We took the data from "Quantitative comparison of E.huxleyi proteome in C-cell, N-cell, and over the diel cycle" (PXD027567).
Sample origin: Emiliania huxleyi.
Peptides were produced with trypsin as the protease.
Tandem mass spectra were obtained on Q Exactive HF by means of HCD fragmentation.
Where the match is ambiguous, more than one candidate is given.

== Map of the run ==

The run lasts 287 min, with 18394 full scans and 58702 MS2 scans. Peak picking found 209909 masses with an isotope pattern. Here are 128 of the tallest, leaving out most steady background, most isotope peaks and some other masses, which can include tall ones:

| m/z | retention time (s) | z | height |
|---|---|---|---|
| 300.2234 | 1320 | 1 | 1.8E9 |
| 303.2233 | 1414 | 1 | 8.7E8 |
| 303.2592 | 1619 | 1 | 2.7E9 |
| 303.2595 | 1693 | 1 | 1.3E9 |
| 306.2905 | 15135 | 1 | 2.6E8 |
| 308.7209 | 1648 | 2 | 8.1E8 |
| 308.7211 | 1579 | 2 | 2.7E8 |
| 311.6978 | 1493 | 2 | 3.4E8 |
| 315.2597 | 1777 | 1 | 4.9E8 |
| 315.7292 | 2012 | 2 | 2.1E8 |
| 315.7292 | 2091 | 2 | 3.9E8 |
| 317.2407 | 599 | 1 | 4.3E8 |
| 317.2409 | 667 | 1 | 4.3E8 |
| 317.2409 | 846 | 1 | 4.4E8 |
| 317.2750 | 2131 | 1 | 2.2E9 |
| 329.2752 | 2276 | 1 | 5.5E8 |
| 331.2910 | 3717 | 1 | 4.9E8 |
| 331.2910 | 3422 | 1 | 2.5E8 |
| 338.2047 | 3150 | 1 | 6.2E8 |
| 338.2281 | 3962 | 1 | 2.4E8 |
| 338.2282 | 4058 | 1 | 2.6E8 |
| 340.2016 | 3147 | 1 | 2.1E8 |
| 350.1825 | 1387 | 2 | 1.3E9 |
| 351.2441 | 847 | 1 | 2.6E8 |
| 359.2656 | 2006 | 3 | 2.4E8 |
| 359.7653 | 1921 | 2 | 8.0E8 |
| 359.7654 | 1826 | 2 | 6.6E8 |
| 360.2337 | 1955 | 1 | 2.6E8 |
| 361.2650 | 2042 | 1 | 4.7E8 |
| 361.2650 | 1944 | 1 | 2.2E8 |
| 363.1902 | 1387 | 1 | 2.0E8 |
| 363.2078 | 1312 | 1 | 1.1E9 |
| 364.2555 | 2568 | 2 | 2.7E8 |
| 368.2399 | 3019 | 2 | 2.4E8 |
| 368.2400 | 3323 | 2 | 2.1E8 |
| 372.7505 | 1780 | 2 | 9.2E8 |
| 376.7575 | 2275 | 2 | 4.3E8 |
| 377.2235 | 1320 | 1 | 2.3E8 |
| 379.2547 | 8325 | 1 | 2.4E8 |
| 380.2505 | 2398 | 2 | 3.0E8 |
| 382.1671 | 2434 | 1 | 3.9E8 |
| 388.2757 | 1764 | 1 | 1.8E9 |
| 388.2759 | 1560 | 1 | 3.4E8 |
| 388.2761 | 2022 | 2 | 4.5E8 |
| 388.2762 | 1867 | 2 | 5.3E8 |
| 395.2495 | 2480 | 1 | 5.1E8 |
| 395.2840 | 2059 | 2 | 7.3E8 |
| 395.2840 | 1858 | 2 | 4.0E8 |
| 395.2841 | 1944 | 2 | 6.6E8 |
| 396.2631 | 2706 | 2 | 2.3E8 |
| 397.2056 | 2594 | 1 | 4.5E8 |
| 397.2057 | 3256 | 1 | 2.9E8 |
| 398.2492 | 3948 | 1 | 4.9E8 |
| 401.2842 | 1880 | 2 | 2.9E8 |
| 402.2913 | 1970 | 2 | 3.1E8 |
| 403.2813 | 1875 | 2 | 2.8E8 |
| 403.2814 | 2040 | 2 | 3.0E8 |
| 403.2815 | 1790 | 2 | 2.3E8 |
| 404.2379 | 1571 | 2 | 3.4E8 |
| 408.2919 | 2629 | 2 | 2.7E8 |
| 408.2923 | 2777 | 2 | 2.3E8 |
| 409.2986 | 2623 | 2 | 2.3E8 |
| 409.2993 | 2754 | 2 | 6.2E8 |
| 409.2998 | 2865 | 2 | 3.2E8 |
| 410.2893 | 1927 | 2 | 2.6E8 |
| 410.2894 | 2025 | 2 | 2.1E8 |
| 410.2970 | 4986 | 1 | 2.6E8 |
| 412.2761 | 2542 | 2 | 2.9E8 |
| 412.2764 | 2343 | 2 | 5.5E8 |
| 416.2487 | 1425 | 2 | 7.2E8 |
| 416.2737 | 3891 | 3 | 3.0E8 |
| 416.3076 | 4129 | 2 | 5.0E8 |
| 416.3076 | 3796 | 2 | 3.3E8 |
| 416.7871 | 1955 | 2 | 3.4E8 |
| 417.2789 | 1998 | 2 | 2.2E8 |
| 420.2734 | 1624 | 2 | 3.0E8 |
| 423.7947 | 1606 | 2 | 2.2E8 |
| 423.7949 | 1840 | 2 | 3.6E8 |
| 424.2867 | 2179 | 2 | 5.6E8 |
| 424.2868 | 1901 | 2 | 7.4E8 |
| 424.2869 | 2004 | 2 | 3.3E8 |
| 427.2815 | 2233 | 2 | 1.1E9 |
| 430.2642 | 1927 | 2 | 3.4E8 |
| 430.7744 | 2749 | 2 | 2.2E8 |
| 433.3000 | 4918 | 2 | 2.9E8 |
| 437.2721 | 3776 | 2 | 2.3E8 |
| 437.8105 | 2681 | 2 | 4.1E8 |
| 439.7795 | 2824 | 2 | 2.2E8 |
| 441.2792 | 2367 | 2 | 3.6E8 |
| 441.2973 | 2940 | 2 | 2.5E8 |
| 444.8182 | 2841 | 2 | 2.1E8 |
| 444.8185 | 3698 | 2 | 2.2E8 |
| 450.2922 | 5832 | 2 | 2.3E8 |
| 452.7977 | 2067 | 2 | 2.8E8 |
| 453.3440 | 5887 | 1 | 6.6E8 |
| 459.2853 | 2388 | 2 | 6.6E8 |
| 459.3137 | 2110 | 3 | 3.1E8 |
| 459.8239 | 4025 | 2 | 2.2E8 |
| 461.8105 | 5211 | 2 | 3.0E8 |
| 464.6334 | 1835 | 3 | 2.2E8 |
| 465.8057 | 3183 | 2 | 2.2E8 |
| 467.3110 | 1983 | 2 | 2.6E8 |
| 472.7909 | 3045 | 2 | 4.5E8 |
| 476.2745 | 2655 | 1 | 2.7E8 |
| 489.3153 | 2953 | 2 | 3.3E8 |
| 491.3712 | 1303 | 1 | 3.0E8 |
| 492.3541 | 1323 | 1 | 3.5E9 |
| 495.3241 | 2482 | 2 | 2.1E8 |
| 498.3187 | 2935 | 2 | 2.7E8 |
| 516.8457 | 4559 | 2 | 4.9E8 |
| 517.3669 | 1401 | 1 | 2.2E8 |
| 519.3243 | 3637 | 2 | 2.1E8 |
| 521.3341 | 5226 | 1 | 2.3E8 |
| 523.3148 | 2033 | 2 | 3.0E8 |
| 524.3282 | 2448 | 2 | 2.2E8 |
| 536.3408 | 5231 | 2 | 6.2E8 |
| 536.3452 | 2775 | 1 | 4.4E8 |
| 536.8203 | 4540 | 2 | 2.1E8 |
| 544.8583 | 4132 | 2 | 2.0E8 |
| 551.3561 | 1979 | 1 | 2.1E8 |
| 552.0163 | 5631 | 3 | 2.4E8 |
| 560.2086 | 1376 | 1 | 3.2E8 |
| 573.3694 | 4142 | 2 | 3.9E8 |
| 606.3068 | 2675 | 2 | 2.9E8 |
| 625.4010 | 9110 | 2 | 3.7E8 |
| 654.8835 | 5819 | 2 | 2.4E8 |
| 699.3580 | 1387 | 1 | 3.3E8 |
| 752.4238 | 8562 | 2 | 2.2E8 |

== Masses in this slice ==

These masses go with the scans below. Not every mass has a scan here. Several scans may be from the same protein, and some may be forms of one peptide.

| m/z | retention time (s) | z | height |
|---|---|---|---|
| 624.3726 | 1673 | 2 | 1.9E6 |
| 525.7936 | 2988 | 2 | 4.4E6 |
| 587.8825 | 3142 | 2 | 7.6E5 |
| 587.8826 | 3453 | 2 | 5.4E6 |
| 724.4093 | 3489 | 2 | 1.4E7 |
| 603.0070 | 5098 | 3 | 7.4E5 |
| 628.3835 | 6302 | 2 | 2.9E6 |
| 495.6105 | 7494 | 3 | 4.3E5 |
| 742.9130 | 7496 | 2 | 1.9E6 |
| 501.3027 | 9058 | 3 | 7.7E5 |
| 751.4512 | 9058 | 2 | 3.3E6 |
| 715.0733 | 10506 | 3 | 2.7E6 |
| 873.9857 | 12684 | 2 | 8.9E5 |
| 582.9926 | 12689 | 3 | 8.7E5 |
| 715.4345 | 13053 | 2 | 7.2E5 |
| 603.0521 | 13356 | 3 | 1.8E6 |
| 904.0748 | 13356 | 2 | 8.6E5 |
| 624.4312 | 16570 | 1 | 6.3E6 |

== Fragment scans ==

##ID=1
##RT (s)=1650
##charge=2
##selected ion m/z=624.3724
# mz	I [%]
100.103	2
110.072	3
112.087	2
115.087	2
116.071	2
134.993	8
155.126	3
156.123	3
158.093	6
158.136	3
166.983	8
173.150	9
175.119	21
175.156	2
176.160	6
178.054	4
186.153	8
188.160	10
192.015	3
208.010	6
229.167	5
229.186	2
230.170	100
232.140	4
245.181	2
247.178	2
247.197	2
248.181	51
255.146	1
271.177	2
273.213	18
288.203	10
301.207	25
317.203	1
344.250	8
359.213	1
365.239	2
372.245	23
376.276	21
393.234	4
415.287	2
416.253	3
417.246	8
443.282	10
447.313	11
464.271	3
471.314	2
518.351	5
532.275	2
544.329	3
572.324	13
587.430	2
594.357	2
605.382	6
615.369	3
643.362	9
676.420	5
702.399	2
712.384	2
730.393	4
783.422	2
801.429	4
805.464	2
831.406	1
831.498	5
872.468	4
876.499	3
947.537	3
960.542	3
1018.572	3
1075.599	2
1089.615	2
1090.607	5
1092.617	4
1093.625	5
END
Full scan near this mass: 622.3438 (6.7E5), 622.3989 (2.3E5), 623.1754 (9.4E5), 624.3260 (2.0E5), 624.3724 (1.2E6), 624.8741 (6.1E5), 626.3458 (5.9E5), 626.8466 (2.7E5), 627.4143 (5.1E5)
Match: [+229.1629]-AAAEASAAK[+229.1629] 99%
Explained peaks: 230.170 is cleaved tag, 301.207 is b_1, 372.245 is b_2, 376.276 is y_1, 273.213 is a_1, 572.324 is b_4, 447.313 is y_2, 443.282 is b_3, 643.362 is b_5, 344.250 is a_2, 605.382 is y_4, 676.420 is y_5, 518.351 is y_3, 872.468 is b_8, 730.393 is b_6, 801.429 is b_7, 544.329 is a_4, 947.537 is y_8, 876.499 is y_7, 615.369 is prec-H2O(2+), 415.287 is a_3, 805.464 is y_6, 783.422 is b_7-H2O, 702.399 is a_6, 712.384 is b_6-H2O

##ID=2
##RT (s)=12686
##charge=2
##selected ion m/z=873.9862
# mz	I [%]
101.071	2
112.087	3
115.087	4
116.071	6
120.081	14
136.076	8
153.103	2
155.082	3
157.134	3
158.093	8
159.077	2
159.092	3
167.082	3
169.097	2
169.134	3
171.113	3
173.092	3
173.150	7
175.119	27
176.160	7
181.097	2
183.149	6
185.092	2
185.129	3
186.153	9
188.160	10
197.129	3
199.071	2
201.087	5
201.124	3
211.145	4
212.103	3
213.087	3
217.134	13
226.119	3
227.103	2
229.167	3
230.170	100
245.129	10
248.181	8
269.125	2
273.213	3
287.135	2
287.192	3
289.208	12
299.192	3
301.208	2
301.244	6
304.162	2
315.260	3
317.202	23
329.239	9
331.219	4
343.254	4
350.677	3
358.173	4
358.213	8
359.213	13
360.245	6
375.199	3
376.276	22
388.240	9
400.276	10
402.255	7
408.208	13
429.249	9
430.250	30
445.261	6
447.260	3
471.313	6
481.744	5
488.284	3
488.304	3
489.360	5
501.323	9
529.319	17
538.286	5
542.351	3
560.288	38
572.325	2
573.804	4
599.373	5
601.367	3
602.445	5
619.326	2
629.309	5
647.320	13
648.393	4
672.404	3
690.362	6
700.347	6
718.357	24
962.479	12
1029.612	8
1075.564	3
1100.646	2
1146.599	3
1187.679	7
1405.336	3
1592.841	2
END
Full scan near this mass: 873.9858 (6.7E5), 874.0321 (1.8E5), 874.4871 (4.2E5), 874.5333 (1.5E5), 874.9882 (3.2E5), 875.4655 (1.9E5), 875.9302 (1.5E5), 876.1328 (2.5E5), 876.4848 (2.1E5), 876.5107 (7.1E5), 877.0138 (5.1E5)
Match: [+229.1629]-SAGDSAPFLALLAER 99%
Explained peaks: 230.170 is cleaved tag, 560.288 is b_4, 175.119 is y_1, 718.357 is b_6, 317.202 is b_1, 120.081 is imm F, 647.320 is b_5, 289.208 is a_1, 962.479 is b_8, 429.249 is int APFL, 388.240 is b_2, 1029.612 is y_9, 158.093 is y_1-NH3, 358.213 is int PFL, 1187.679 is y_11, 690.362 is a_6, 700.347 is b_6-H2O, 360.245 is a_2, 445.261 is b_3, 629.309 is b_5-H2O, 358.173 is y_3-NH3, 672.404 is y_6, 1146.599 is b_10, 1075.564 is b_9, 601.367 is y_5, 488.284 is y_4, 375.199 is y_3, 112.087 is imm R-NH3, 619.326 is a_5, 1100.646 is y_10, 287.135 is y_2-NH3, 304.162 is y_2

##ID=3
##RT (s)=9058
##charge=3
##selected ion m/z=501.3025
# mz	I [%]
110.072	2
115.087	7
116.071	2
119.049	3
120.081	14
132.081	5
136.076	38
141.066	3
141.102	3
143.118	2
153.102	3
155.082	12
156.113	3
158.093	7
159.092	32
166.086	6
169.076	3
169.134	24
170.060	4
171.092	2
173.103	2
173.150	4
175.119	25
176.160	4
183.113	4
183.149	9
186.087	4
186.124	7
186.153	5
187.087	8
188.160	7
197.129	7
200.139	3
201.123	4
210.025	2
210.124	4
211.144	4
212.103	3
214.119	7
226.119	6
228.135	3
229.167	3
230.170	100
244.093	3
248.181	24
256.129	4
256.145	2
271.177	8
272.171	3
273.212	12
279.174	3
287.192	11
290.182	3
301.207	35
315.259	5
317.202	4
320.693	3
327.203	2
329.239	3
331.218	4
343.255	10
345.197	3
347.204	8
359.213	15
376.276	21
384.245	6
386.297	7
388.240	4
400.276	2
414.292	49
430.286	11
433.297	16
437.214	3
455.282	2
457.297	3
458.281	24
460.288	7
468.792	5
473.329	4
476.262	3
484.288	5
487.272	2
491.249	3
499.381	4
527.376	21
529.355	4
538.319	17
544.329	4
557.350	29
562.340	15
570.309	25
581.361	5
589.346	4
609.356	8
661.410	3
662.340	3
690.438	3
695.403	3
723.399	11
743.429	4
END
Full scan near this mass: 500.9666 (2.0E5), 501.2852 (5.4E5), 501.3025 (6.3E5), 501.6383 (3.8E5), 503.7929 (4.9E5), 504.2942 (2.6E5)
Match: [+229.1629]-EVVWPVEGK[+229.1629] picked at isotope +1 99%
Explained peaks: 230.170 is cleaved tag, 159.092 is imm W, 557.350 is b_3, 458.281 is b_2, 376.276 is y_1, 433.297 is y_2, 359.213 is b_1, 562.340 is y_3, 430.286 is a_2, 743.429 is b_4, 331.218 is a_1, 544.329 is y_3-H2O, 529.355 is a_3, 661.410 is y_4

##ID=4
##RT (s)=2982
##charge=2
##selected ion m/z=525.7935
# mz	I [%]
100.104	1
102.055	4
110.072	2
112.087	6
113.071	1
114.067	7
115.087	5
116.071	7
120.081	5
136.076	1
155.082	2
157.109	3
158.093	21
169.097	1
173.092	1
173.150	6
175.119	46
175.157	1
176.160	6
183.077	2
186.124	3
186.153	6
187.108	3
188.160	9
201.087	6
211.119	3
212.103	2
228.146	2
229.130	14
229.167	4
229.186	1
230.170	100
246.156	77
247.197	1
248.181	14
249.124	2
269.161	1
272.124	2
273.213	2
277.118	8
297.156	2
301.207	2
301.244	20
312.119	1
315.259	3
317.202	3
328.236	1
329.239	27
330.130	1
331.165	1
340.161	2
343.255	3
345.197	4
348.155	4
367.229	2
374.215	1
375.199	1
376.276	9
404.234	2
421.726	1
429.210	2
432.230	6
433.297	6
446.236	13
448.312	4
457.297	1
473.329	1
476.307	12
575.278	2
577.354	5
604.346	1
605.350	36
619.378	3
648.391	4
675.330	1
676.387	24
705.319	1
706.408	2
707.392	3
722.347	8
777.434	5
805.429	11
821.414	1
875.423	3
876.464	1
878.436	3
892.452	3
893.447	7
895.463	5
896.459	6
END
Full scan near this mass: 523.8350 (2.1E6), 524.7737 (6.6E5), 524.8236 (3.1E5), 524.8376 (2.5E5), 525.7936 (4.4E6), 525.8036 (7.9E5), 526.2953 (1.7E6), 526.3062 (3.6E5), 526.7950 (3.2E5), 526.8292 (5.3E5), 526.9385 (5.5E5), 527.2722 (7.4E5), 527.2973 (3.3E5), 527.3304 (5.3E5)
Match: [+229.1629]-VFEAEAR 99%
Explained peaks: 230.170 is cleaved tag, 246.156 is y_2, 175.119 is y_1, 605.350 is b_3, 329.239 is b_1, 676.387 is b_4, 158.093 is y_1-NH3, 301.244 is a_1, 229.130 is y_2-NH3, 446.236 is y_4, 476.307 is b_2, 805.429 is b_5, 722.347 is y_6, 277.118 is int FE, 112.087 is imm R-NH3, 201.087 is int EA, 577.354 is a_3, 120.081 is imm F, 777.434 is a_5, 348.155 is int FEA, 102.055 is imm E, 648.391 is a_4, 448.312 is a_2, 157.109 is y_1-H2O, 429.210 is y_4-NH3, 183.077 is int EA-H2O, 249.124 is int FE-CO, 575.278 is y_5, 228.146 is y_2-H2O, 272.124 is int AEA, 173.092 is int EA-CO, 876.464 is b_6, 705.319 is y_6-NH3, 375.199 is y_3, 312.119 is int EAE-H2O, 330.130 is int EAE

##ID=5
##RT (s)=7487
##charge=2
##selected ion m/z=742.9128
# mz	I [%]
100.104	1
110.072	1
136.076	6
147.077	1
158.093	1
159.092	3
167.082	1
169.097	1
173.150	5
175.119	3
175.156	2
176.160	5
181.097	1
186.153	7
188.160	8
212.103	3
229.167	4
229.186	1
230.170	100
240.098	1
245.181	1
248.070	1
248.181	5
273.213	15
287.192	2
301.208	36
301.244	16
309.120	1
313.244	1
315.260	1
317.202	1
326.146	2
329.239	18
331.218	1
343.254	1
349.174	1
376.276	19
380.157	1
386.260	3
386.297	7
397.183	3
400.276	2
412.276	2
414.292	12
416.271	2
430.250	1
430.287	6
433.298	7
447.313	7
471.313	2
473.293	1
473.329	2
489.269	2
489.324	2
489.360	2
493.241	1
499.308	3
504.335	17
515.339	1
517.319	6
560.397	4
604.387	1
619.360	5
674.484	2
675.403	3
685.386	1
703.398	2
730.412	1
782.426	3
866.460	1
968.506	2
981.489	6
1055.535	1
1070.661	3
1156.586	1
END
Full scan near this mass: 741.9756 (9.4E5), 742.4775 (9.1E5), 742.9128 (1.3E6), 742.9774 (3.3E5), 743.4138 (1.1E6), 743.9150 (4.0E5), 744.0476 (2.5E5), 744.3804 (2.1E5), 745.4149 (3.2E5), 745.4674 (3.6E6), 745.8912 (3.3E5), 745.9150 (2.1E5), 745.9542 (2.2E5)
Match: [+229.1629]-VTSWYDAGK[+229.1629] 99%
Explained peaks: 230.170 is cleaved tag, 376.276 is y_1, 329.239 is b_1, 504.335 is y_3, 301.244 is a_1, 433.298 is y_2, 136.076 is imm Y, 430.287 is b_2, 517.319 is b_3, 981.489 is b_6, 619.360 is y_4, 675.403 is a_4, 499.308 is b_3-H2O, 159.092 is imm W, 782.426 is y_5, 703.398 is b_4, 489.324 is a_3, 416.271 is y_2-NH3, 968.506 is y_6, 412.276 is b_2-H2O, 685.386 is b_4-H2O, 1156.586 is y_8, 866.460 is b_5, 1055.535 is y_7

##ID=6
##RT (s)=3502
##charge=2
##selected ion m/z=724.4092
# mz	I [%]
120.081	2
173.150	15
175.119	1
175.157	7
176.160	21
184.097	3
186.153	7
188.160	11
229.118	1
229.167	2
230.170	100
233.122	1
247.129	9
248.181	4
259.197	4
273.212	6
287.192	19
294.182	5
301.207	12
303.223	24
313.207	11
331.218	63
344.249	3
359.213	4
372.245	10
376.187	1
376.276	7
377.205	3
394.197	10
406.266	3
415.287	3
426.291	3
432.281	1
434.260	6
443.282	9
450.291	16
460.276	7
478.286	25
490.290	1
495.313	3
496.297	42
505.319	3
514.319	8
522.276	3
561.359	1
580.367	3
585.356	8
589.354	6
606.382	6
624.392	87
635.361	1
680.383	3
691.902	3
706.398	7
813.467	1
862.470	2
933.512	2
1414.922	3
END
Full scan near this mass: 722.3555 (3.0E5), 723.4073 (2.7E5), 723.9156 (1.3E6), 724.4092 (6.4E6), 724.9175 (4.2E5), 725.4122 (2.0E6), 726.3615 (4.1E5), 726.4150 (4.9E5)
Match: [+229.1629]-AAAAAVEEEK[+229.1629] picked at isotope +1 85%
Explained peaks: 230.170 is cleaved tag, 301.207 is b_1, 372.245 is b_2, 443.282 is b_3, 514.319 is b_4, 585.356 is b_5, 376.276 is y_1, 273.212 is a_1, 344.249 is a_2, 505.319 is y_2, 415.287 is a_3, 933.512 is y_6, 862.470 is y_5, 813.467 is b_7

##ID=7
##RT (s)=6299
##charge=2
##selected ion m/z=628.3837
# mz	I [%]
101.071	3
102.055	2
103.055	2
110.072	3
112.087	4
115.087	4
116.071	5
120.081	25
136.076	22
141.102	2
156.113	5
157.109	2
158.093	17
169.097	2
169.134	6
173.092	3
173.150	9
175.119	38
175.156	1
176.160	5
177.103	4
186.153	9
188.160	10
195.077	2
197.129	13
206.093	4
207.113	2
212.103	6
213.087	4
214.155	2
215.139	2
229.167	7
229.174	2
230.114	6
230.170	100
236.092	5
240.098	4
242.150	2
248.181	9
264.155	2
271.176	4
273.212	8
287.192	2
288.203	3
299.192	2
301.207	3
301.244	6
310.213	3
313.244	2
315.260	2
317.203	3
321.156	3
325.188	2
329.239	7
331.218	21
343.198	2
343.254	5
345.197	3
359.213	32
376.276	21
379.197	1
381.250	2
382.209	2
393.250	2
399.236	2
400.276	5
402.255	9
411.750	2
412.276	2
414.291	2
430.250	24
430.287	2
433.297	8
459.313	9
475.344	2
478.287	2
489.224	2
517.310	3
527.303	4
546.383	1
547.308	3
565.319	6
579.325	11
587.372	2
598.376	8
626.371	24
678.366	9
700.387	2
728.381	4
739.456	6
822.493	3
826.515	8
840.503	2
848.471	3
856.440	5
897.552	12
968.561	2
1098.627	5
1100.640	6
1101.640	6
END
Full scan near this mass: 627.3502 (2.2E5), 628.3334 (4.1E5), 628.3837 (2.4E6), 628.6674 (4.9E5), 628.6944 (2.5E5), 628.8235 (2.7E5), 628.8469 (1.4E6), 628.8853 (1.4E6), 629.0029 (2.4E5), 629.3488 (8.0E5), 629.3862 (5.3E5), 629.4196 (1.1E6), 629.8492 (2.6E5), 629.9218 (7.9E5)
Match: [+229.1629]-EAPVLTQLR 99%
Explained peaks: 230.170 is cleaved tag, 175.119 is y_1, 359.213 is b_1, 430.250 is b_2, 626.371 is b_4, 331.218 is a_1, 158.093 is y_1-NH3, 897.552 is y_8, 402.255 is a_2, 826.515 is y_7, 598.376 is a_4, 739.456 is b_5, 271.176 is y_2-NH3, 527.303 is b_3, 112.087 is imm R-NH3, 288.203 is y_2, 101.071 is imm Q, 310.213 is int PVL, 822.493 is b_6-H2O, 517.310 is y_4, 840.503 is b_6, 343.198 is int LTQ, 157.109 is y_1-H2O, 102.055 is imm E, 399.236 is y_3-NH3, 968.561 is b_7, 325.188 is int LTQ-H2O, 381.250 is int APVL

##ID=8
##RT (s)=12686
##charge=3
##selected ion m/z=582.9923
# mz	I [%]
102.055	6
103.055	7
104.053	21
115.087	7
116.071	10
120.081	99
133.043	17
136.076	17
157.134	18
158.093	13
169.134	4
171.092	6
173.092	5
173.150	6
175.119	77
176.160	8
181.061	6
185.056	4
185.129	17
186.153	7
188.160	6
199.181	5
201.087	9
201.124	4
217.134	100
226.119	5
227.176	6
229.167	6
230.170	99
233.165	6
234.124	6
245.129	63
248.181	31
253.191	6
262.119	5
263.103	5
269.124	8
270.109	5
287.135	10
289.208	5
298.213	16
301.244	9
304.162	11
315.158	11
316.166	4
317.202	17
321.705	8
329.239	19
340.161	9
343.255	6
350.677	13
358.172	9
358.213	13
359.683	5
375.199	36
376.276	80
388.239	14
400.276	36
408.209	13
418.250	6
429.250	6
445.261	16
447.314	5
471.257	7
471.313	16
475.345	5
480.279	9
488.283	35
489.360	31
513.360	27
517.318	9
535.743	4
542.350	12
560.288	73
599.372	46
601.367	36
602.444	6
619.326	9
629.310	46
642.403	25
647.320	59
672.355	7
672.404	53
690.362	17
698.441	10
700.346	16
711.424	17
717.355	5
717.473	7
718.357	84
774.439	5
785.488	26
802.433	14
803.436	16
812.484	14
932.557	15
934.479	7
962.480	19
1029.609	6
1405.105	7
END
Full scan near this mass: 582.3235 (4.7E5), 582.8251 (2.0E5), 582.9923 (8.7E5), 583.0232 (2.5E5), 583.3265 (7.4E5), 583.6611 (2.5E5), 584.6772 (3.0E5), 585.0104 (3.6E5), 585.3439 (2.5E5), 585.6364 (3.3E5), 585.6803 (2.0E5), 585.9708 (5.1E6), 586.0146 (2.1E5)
Same neutral mass as scan 2, at another charge and at about the same time. Shared peaks include scan 2's b_8, y_1, y_2, y_3, y_4, y_5, y_6 and y_9.
Match: [+229.1629]-SAGDSAPFLALLAER 99%
Explained peaks: 217.134 is int PF-CO, 230.170 is cleaved tag, 120.081 is imm F, 718.357 is b_6, 175.119 is y_1, 560.288 is b_4, 245.129 is int PF, 647.320 is b_5, 672.404 is y_6, 629.310 is b_5-H2O, 375.199 is y_3, 601.367 is y_5, 488.283 is y_4, 785.488 is y_7, 962.480 is b_8, 157.134 is int LA-CO, 317.202 is b_1, 185.129 is int LA, 690.362 is a_6, 445.261 is b_3, 298.213 is int LAL, 700.346 is b_6-H2O, 932.557 is y_8, 388.239 is b_2, 158.093 is y_1-NH3, 358.213 is int PFL, 304.162 is y_2, 287.135 is y_2-NH3, 358.172 is y_3-NH3, 619.326 is a_5, 201.087 is int AE, 934.479 is a_8, 471.257 is y_4-NH3, 102.055 is imm E, 429.250 is int APFL, 1029.609 is y_9, 227.176 is int LL, 199.181 is int LL-CO, 173.092 is int AE-CO, 289.208 is a_1, 316.166 is int APF

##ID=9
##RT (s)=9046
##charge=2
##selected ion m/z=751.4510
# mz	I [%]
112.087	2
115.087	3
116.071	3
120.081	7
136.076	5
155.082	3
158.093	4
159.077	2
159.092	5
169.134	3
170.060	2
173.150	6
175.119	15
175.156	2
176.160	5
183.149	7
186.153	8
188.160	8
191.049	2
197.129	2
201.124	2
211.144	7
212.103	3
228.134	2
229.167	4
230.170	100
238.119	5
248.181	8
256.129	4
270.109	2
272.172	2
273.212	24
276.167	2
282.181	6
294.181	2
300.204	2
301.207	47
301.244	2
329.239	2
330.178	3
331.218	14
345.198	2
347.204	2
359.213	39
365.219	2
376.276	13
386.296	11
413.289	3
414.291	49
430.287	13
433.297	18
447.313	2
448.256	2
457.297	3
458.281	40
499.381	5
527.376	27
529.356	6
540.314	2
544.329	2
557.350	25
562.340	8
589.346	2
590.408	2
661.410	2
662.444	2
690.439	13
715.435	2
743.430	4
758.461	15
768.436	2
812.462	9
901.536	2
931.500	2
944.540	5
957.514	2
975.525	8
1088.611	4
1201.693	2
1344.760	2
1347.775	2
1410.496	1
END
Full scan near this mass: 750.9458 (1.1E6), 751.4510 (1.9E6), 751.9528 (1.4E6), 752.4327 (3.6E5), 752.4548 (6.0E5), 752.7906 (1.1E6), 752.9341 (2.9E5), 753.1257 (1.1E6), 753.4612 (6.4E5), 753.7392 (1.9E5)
Match: [+229.1629]-EVVWPVEGK[+229.1629] picked at isotope +1 99%
Explained peaks: 230.170 is cleaved tag, 458.281 is b_2, 359.213 is b_1, 557.350 is b_3, 433.297 is y_2, 758.461 is y_5, 331.218 is a_1, 376.276 is y_1, 430.287 is a_2, 562.340 is y_3, 529.356 is a_3, 944.540 is y_6, 159.092 is imm W, 743.430 is b_4, 544.329 is y_3-H2O, 715.435 is a_4, 661.410 is y_4

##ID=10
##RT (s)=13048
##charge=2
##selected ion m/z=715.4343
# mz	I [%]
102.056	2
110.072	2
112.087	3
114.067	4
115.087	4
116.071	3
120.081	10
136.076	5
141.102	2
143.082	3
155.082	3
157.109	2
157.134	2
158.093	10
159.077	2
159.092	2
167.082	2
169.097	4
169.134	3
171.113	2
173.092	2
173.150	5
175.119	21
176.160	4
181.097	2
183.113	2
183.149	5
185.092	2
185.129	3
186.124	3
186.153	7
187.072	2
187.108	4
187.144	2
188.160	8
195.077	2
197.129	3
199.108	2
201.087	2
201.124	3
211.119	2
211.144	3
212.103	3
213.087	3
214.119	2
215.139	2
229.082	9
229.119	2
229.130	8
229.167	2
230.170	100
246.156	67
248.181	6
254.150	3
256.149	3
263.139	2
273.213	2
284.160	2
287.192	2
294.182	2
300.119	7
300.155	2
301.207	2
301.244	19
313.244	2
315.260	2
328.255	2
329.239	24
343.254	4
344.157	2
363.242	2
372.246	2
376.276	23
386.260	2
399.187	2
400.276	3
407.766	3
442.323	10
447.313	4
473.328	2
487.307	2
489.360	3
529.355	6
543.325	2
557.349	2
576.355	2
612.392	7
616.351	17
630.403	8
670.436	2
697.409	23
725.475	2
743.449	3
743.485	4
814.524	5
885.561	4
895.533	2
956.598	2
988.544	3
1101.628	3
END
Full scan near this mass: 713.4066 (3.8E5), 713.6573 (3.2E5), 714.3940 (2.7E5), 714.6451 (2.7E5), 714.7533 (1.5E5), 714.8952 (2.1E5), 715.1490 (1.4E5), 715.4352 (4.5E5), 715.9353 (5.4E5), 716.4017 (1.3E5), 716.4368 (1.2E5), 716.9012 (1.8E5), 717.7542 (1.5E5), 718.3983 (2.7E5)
Match: [+229.1629]-VLSTLAAALDAR 99%
Explained peaks: 230.170 is cleaved tag, 246.156 is y_2, 329.239 is b_1, 175.119 is y_1, 301.244 is a_1, 442.323 is b_2, 158.093 is y_1-NH3, 630.403 is b_4, 229.130 is y_2-NH3, 612.392 is b_4-H2O, 529.355 is b_3, 814.524 is b_6, 885.561 is b_7, 743.485 is b_5, 988.544 is y_10, 1101.628 is y_11, 112.087 is imm R-NH3, 956.598 is b_8, 344.157 is y_3-NH3, 300.155 is int ALD, 725.475 is b_5-H2O, 214.119 is int AAA, 157.109 is y_1-H2O

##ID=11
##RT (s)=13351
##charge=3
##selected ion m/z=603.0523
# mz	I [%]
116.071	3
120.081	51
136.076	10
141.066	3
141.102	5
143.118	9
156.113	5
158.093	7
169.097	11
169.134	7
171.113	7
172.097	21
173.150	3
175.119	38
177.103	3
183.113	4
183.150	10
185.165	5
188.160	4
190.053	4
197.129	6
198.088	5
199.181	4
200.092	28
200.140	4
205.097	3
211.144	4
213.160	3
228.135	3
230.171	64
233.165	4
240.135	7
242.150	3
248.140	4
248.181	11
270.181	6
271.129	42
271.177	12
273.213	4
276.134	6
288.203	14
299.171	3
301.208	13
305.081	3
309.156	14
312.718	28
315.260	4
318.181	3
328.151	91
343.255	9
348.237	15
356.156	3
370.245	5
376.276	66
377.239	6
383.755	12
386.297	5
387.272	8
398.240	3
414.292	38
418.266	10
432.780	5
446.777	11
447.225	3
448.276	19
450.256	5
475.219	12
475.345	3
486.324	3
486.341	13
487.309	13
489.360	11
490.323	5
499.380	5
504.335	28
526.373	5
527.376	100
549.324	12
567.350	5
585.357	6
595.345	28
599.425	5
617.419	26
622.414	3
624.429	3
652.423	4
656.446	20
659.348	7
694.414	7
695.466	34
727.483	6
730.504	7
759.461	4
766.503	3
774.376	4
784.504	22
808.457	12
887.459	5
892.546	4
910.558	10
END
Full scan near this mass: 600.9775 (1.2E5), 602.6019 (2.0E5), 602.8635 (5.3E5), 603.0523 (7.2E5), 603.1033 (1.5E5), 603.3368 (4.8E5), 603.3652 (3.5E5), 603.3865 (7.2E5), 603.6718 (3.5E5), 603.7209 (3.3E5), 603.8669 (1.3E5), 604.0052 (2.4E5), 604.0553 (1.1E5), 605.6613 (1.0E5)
Match: [+229.1629]-ALLPAASGLGAGLVVLR 99%
Explained peaks: 527.376 is b_3, 230.171 is cleaved tag, 414.292 is b_2, 175.119 is y_1, 695.466 is b_5, 784.504 is y_8, 656.446 is y_6, 288.203 is y_2, 301.208 is b_1, 486.341 is y_4, 271.177 is y_2-NH3, 910.558 is b_8, 387.272 is y_3, 158.093 is y_1-NH3, 240.135 is int PAA, 727.483 is y_7, 270.181 is int GLV, 370.245 is y_3-NH3, 386.297 is a_2, 499.380 is a_3, 599.425 is y_5, 273.213 is a_1, 892.546 is b_8-H2O, 228.135 is int GLG, 766.503 is b_6, 299.171 is int GLGA, 624.429 is b_4, 242.150 is int LGA

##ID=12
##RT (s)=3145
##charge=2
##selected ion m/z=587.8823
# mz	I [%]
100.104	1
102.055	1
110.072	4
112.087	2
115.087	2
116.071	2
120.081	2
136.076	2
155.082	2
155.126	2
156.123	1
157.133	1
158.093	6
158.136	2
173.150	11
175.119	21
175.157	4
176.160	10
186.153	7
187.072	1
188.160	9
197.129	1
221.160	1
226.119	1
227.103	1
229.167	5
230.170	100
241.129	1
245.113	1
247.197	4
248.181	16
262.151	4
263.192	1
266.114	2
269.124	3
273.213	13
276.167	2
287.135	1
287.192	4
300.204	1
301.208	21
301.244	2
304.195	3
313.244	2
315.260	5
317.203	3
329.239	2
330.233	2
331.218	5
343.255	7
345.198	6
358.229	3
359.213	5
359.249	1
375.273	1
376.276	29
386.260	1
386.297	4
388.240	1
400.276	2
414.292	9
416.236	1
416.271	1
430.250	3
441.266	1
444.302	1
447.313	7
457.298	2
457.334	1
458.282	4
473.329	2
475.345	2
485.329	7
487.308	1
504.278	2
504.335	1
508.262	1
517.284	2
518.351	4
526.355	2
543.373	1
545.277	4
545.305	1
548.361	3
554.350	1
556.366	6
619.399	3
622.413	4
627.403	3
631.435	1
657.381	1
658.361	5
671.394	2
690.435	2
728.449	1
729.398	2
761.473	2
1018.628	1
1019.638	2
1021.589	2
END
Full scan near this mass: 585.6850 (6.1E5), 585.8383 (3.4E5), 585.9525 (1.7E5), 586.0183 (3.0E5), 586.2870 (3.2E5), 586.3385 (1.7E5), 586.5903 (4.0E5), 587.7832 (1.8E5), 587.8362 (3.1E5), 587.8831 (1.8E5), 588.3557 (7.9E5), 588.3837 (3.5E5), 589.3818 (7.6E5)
Match: [+229.1629]-ALAAATAK[+229.1629] 95%
Explained peaks: 230.170 is cleaved tag, 376.276 is y_1, 301.208 is b_1, 273.213 is a_1, 414.292 is b_2, 485.329 is b_3, 447.313 is y_2, 556.366 is b_4, 386.297 is a_2, 548.361 is y_3, 627.403 is b_5, 619.399 is y_4, 761.473 is y_6, 690.435 is y_5, 728.449 is b_6, 359.249 is y_1-NH3, 457.334 is a_3

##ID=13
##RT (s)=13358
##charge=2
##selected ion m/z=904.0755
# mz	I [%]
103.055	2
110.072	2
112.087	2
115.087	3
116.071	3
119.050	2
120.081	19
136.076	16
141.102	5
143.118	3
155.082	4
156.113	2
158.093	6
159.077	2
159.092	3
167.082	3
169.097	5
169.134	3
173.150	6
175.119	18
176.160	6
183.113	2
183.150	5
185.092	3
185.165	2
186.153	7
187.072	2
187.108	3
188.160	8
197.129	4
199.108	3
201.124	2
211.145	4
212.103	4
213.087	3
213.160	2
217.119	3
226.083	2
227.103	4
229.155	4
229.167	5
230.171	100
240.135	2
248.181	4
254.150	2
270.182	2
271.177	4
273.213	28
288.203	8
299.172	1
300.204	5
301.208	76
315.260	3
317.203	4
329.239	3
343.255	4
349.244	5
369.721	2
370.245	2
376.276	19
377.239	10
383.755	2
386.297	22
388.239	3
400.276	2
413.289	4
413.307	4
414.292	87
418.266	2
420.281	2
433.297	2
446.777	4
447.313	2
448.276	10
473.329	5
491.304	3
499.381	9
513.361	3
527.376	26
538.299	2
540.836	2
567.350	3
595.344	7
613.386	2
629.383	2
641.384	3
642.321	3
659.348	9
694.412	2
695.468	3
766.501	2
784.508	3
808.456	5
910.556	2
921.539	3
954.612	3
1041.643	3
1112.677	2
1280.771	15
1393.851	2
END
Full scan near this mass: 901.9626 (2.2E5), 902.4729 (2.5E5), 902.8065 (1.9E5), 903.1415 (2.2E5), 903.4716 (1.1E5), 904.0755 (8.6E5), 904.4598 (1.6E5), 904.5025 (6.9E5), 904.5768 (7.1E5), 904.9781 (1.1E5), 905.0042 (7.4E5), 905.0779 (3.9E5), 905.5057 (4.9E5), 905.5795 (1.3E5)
Same neutral mass as scan 11, in a different charge state and at about the same time. Recurring here: that scan's b_2, b_3, b_5, b_6, b_8, y_1, y_2 and y_8.
Match: [+229.1629]-ALLPAASGLGAGLVVLR 99%
Explained peaks: 230.171 is cleaved tag, 414.292 is b_2, 301.208 is b_1, 273.213 is a_1, 527.376 is b_3, 386.297 is a_2, 175.119 is y_1, 1280.771 is y_14, 499.381 is a_3, 288.203 is y_2, 158.093 is y_1-NH3, 183.150 is int LP-CO, 169.097 is int PA, 141.102 is int PA-CO, 271.177 is y_2-NH3, 211.145 is int LP, 954.612 is y_10, 784.508 is y_8, 1041.643 is y_11, 695.468 is b_5, 240.135 is int PAA, 766.501 is b_6, 910.556 is b_8, 270.182 is int GLV, 1393.851 is y_15, 159.077 is int AS, 1112.677 is y_12, 213.160 is int LV, 112.087 is imm R-NH3, 185.165 is int LV-CO, 370.245 is y_3-NH3, 299.172 is int GLGA
Looks chimeric with: [+229.1629]-FAFVNILDNQELR (2+, m/z 904.50): 448.276 is b_2, 595.344 is b_3, 659.348 is y_5, 694.412 is b_4, 808.456 is b_5, 921.539 is b_6

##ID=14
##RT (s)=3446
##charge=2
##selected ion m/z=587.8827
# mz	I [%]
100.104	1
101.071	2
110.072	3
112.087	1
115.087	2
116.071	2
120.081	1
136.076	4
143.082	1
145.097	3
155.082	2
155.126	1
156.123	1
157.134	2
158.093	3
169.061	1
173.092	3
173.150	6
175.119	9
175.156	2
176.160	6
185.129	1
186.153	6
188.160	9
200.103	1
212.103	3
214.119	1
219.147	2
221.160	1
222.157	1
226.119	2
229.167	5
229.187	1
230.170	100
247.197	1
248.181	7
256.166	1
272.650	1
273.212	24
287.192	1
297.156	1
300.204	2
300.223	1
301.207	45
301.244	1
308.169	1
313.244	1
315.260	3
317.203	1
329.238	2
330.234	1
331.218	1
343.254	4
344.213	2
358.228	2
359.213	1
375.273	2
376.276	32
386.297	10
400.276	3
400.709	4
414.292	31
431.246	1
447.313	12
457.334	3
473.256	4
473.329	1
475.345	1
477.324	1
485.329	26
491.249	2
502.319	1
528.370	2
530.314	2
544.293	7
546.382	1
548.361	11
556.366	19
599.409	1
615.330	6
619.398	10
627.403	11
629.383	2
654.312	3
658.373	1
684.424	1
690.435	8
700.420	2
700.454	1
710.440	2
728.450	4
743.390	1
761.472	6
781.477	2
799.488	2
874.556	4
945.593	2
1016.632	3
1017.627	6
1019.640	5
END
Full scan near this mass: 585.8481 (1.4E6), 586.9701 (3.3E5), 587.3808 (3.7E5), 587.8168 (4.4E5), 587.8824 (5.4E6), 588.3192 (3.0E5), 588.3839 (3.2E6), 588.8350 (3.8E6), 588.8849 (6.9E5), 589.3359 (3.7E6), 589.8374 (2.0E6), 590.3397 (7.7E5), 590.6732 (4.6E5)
The same precursor as scan 12, but 5 min later. Recurring here: scan 12's b_5, b_6, y_1, y_2, y_3, y_4, y_5 and y_6.
Match: [+229.1629]-ALAAATAK[+229.1629] 95%
Explained peaks: 230.170 is cleaved tag, 301.207 is b_1, 376.276 is y_1, 414.292 is b_2, 485.329 is b_3, 273.212 is a_1, 556.366 is b_4, 447.313 is y_2, 627.403 is b_5, 548.361 is y_3, 619.398 is y_4, 386.297 is a_2, 690.435 is y_5, 761.472 is y_6, 874.556 is y_7, 728.450 is b_6, 173.092 is int AT, 457.334 is a_3, 145.097 is int AT-CO, 155.082 is int AT-H2O, 528.370 is a_4, 781.477 is b_7-H2O, 115.087 is int AA-CO, 799.488 is b_7, 710.440 is b_6-H2O, 157.134 is int LA-CO, 214.119 is int AAA, 143.082 is int AA, 599.409 is a_5, 185.129 is int LA, 256.166 is int LAA, 700.454 is a_6

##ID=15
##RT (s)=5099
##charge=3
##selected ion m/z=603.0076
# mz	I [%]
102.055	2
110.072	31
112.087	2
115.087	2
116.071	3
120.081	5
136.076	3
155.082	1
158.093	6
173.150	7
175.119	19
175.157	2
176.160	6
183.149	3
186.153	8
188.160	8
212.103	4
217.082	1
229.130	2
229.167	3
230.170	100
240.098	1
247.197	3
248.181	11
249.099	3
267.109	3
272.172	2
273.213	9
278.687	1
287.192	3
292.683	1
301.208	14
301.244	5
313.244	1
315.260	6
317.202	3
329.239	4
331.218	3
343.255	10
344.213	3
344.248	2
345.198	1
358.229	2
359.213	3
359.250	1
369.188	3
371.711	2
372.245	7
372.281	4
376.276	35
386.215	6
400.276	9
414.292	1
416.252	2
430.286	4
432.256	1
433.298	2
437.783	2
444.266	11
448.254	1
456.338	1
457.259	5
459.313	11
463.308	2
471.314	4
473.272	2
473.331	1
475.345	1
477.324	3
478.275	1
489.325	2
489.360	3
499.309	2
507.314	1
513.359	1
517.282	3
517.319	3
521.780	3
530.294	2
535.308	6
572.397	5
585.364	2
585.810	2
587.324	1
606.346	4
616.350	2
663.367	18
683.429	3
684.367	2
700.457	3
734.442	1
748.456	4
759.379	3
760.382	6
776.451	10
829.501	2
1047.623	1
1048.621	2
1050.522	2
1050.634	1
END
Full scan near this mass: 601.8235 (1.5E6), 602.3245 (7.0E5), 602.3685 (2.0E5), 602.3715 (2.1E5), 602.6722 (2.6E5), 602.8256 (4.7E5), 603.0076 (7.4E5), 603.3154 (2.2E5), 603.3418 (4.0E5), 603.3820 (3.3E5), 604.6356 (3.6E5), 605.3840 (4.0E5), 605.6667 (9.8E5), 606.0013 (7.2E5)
Match: [+229.1629]-AAYAGLHEQLM[+15.9949]K[+229.1629] picked at isotope +1 98%
Explained peaks: 230.170 is cleaved tag, 376.276 is y_1, 110.072 is imm H, 663.367 is b_5, 301.208 is b_1, 459.313 is y_2-CH4SO, 776.451 is b_6, 273.213 is a_1, 372.245 is b_2, 535.308 is b_3, 572.397 is y_3-CH4SO, 457.259 is b_7(2+), 606.346 is b_4, 748.456 is a_6, 521.780 is b_8(2+), 136.076 is imm Y, 700.457 is y_4-CH4SO, 829.501 is y_5-CH4SO, 102.055 is imm E, 585.810 is b_9(2+), 344.248 is a_2, 448.254 is b_7-H2O(2+), 359.250 is y_1-NH3, 507.314 is a_3

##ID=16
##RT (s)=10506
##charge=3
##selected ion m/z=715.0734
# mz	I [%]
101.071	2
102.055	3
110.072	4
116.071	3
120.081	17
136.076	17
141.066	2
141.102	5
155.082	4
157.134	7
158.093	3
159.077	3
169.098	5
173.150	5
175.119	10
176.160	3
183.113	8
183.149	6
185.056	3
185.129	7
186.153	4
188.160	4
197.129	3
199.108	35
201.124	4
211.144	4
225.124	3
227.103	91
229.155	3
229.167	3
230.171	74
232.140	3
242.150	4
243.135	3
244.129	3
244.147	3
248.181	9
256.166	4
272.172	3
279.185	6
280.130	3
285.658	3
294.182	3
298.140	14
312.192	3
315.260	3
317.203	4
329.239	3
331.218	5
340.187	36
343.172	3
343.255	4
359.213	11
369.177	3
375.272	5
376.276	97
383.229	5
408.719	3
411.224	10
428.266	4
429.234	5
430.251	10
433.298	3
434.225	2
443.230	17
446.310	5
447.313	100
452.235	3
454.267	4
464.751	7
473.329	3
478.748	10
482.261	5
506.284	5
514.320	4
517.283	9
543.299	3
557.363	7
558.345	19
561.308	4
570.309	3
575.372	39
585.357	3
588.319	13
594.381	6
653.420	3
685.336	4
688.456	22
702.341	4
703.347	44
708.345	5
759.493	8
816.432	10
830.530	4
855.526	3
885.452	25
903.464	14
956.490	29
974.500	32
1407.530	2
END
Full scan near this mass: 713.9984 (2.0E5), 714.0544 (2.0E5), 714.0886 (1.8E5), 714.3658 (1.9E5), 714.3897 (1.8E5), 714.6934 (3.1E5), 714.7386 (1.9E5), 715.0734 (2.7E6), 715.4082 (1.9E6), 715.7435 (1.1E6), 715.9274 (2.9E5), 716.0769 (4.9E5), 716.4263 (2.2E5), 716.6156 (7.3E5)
Match: [+229.1629]-EASADLSAPELAALQAK[+229.1629] 99%
Explained peaks: 447.313 is y_2, 376.276 is y_1, 227.103 is int PE, 230.171 is cleaved tag, 703.347 is b_5, 575.372 is y_3, 340.187 is int PEL, 199.108 is int PE-CO, 974.500 is b_8, 956.490 is b_8-H2O, 885.452 is b_7-H2O, 688.456 is y_4, 558.345 is y_3-NH3, 903.464 is b_7, 298.140 is int APE, 588.319 is b_4, 359.213 is b_1, 430.251 is b_2, 816.432 is b_6, 411.224 is int APEL, 517.283 is b_3, 759.493 is y_5, 183.113 is int LS-H2O, 557.363 is y_3-H2O, 157.134 is int LA-CO, 185.129 is int LA, 331.218 is a_1, 169.098 is int AP, 482.261 is int PELAA, 141.102 is int AP-CO, 830.530 is y_6, 201.124 is int LS, 242.150 is int LQ, 256.166 is int LAA, 685.336 is b_5-H2O, 243.135 is int EL, 280.130 is int APE-H2O, 570.309 is b_4-H2O, 585.357 is y_9(2+), 225.124 is int EL-H2O, 102.055 is imm E, 159.077 is int AS, 141.066 is int AS-H2O, 101.071 is imm Q

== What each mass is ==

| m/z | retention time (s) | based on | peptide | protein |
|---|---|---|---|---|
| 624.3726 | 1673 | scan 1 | [+229.1629]-AAAEASAAK[+229.1629] | Uncharacterized protein (R1DEC6) |
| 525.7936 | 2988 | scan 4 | [+229.1629]-VFEAEAR | Uncharacterized protein (R1DEC6) |
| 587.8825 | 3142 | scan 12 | [+229.1629]-ALAAATAK[+229.1629] | Uncharacterized protein (R1DEC6) |
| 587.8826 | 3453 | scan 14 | [+229.1629]-ALAAATAK[+229.1629] | Uncharacterized protein (R1DEC6) |
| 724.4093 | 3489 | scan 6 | [+229.1629]-AAAAAVEEEK[+229.1629] picked at isotope +1 | Uncharacterized protein (R1DEC6) |
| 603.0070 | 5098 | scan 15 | [+229.1629]-AAYAGLHEQLM[+15.9949]K[+229.1629] picked at isotope +1 | O-methyltransferase (A0A7S3SX12) |
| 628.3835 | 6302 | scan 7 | [+229.1629]-EAPVLTQLR | O-methyltransferase (A0A7S3SX12) |
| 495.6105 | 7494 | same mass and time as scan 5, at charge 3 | [+229.1629]-VTSWYDAGK[+229.1629] | Uncharacterized protein (R1DEC6) |
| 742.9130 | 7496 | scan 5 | [+229.1629]-VTSWYDAGK[+229.1629] | Uncharacterized protein (R1DEC6) |
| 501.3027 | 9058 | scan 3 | [+229.1629]-EVVWPVEGK[+229.1629] picked at isotope +1 | Uncharacterized protein (R1DEC6) |
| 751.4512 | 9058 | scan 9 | [+229.1629]-EVVWPVEGK[+229.1629] picked at isotope +1 | Uncharacterized protein (R1DEC6) |
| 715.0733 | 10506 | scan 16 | [+229.1629]-EASADLSAPELAALQAK[+229.1629] | Uncharacterized protein (R1DEC6) |
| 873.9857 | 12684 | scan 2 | [+229.1629]-SAGDSAPFLALLAER | O-methyltransferase (A0A7S3SX12) |
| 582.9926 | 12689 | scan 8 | [+229.1629]-SAGDSAPFLALLAER | O-methyltransferase (A0A7S3SX12) |
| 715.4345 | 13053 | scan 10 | [+229.1629]-VLSTLAAALDAR | O-methyltransferase (A0A7S3SX12) |
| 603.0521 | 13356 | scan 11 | [+229.1629]-ALLPAASGLGAGLVVLR | Uncharacterized protein (R1DEC6) |
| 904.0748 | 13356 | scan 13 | [+229.1629]-ALLPAASGLGAGLVVLR | Uncharacterized protein (R1DEC6) |
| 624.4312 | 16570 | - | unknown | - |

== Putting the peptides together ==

- Scans 1, 3, 4, 5, 6, 9, 11, 12, 13, 14 and 16: 8 peptides of Uncharacterized protein (EMIHUDRAFT_464773, R1DEC6). These scans cover residues 12-28, 53-69, 143-149, 158-176, 182-189 and 289-306 of its 308 residues.
- Scans 2, 7, 8, 10 and 15: 4 peptides of O-methyltransferase (EHUX00137_LOCUS27658, A0A7S3SX12). These scans cover residues 143-151, 174-185, 271-282 and 357-371 of its 475 residues.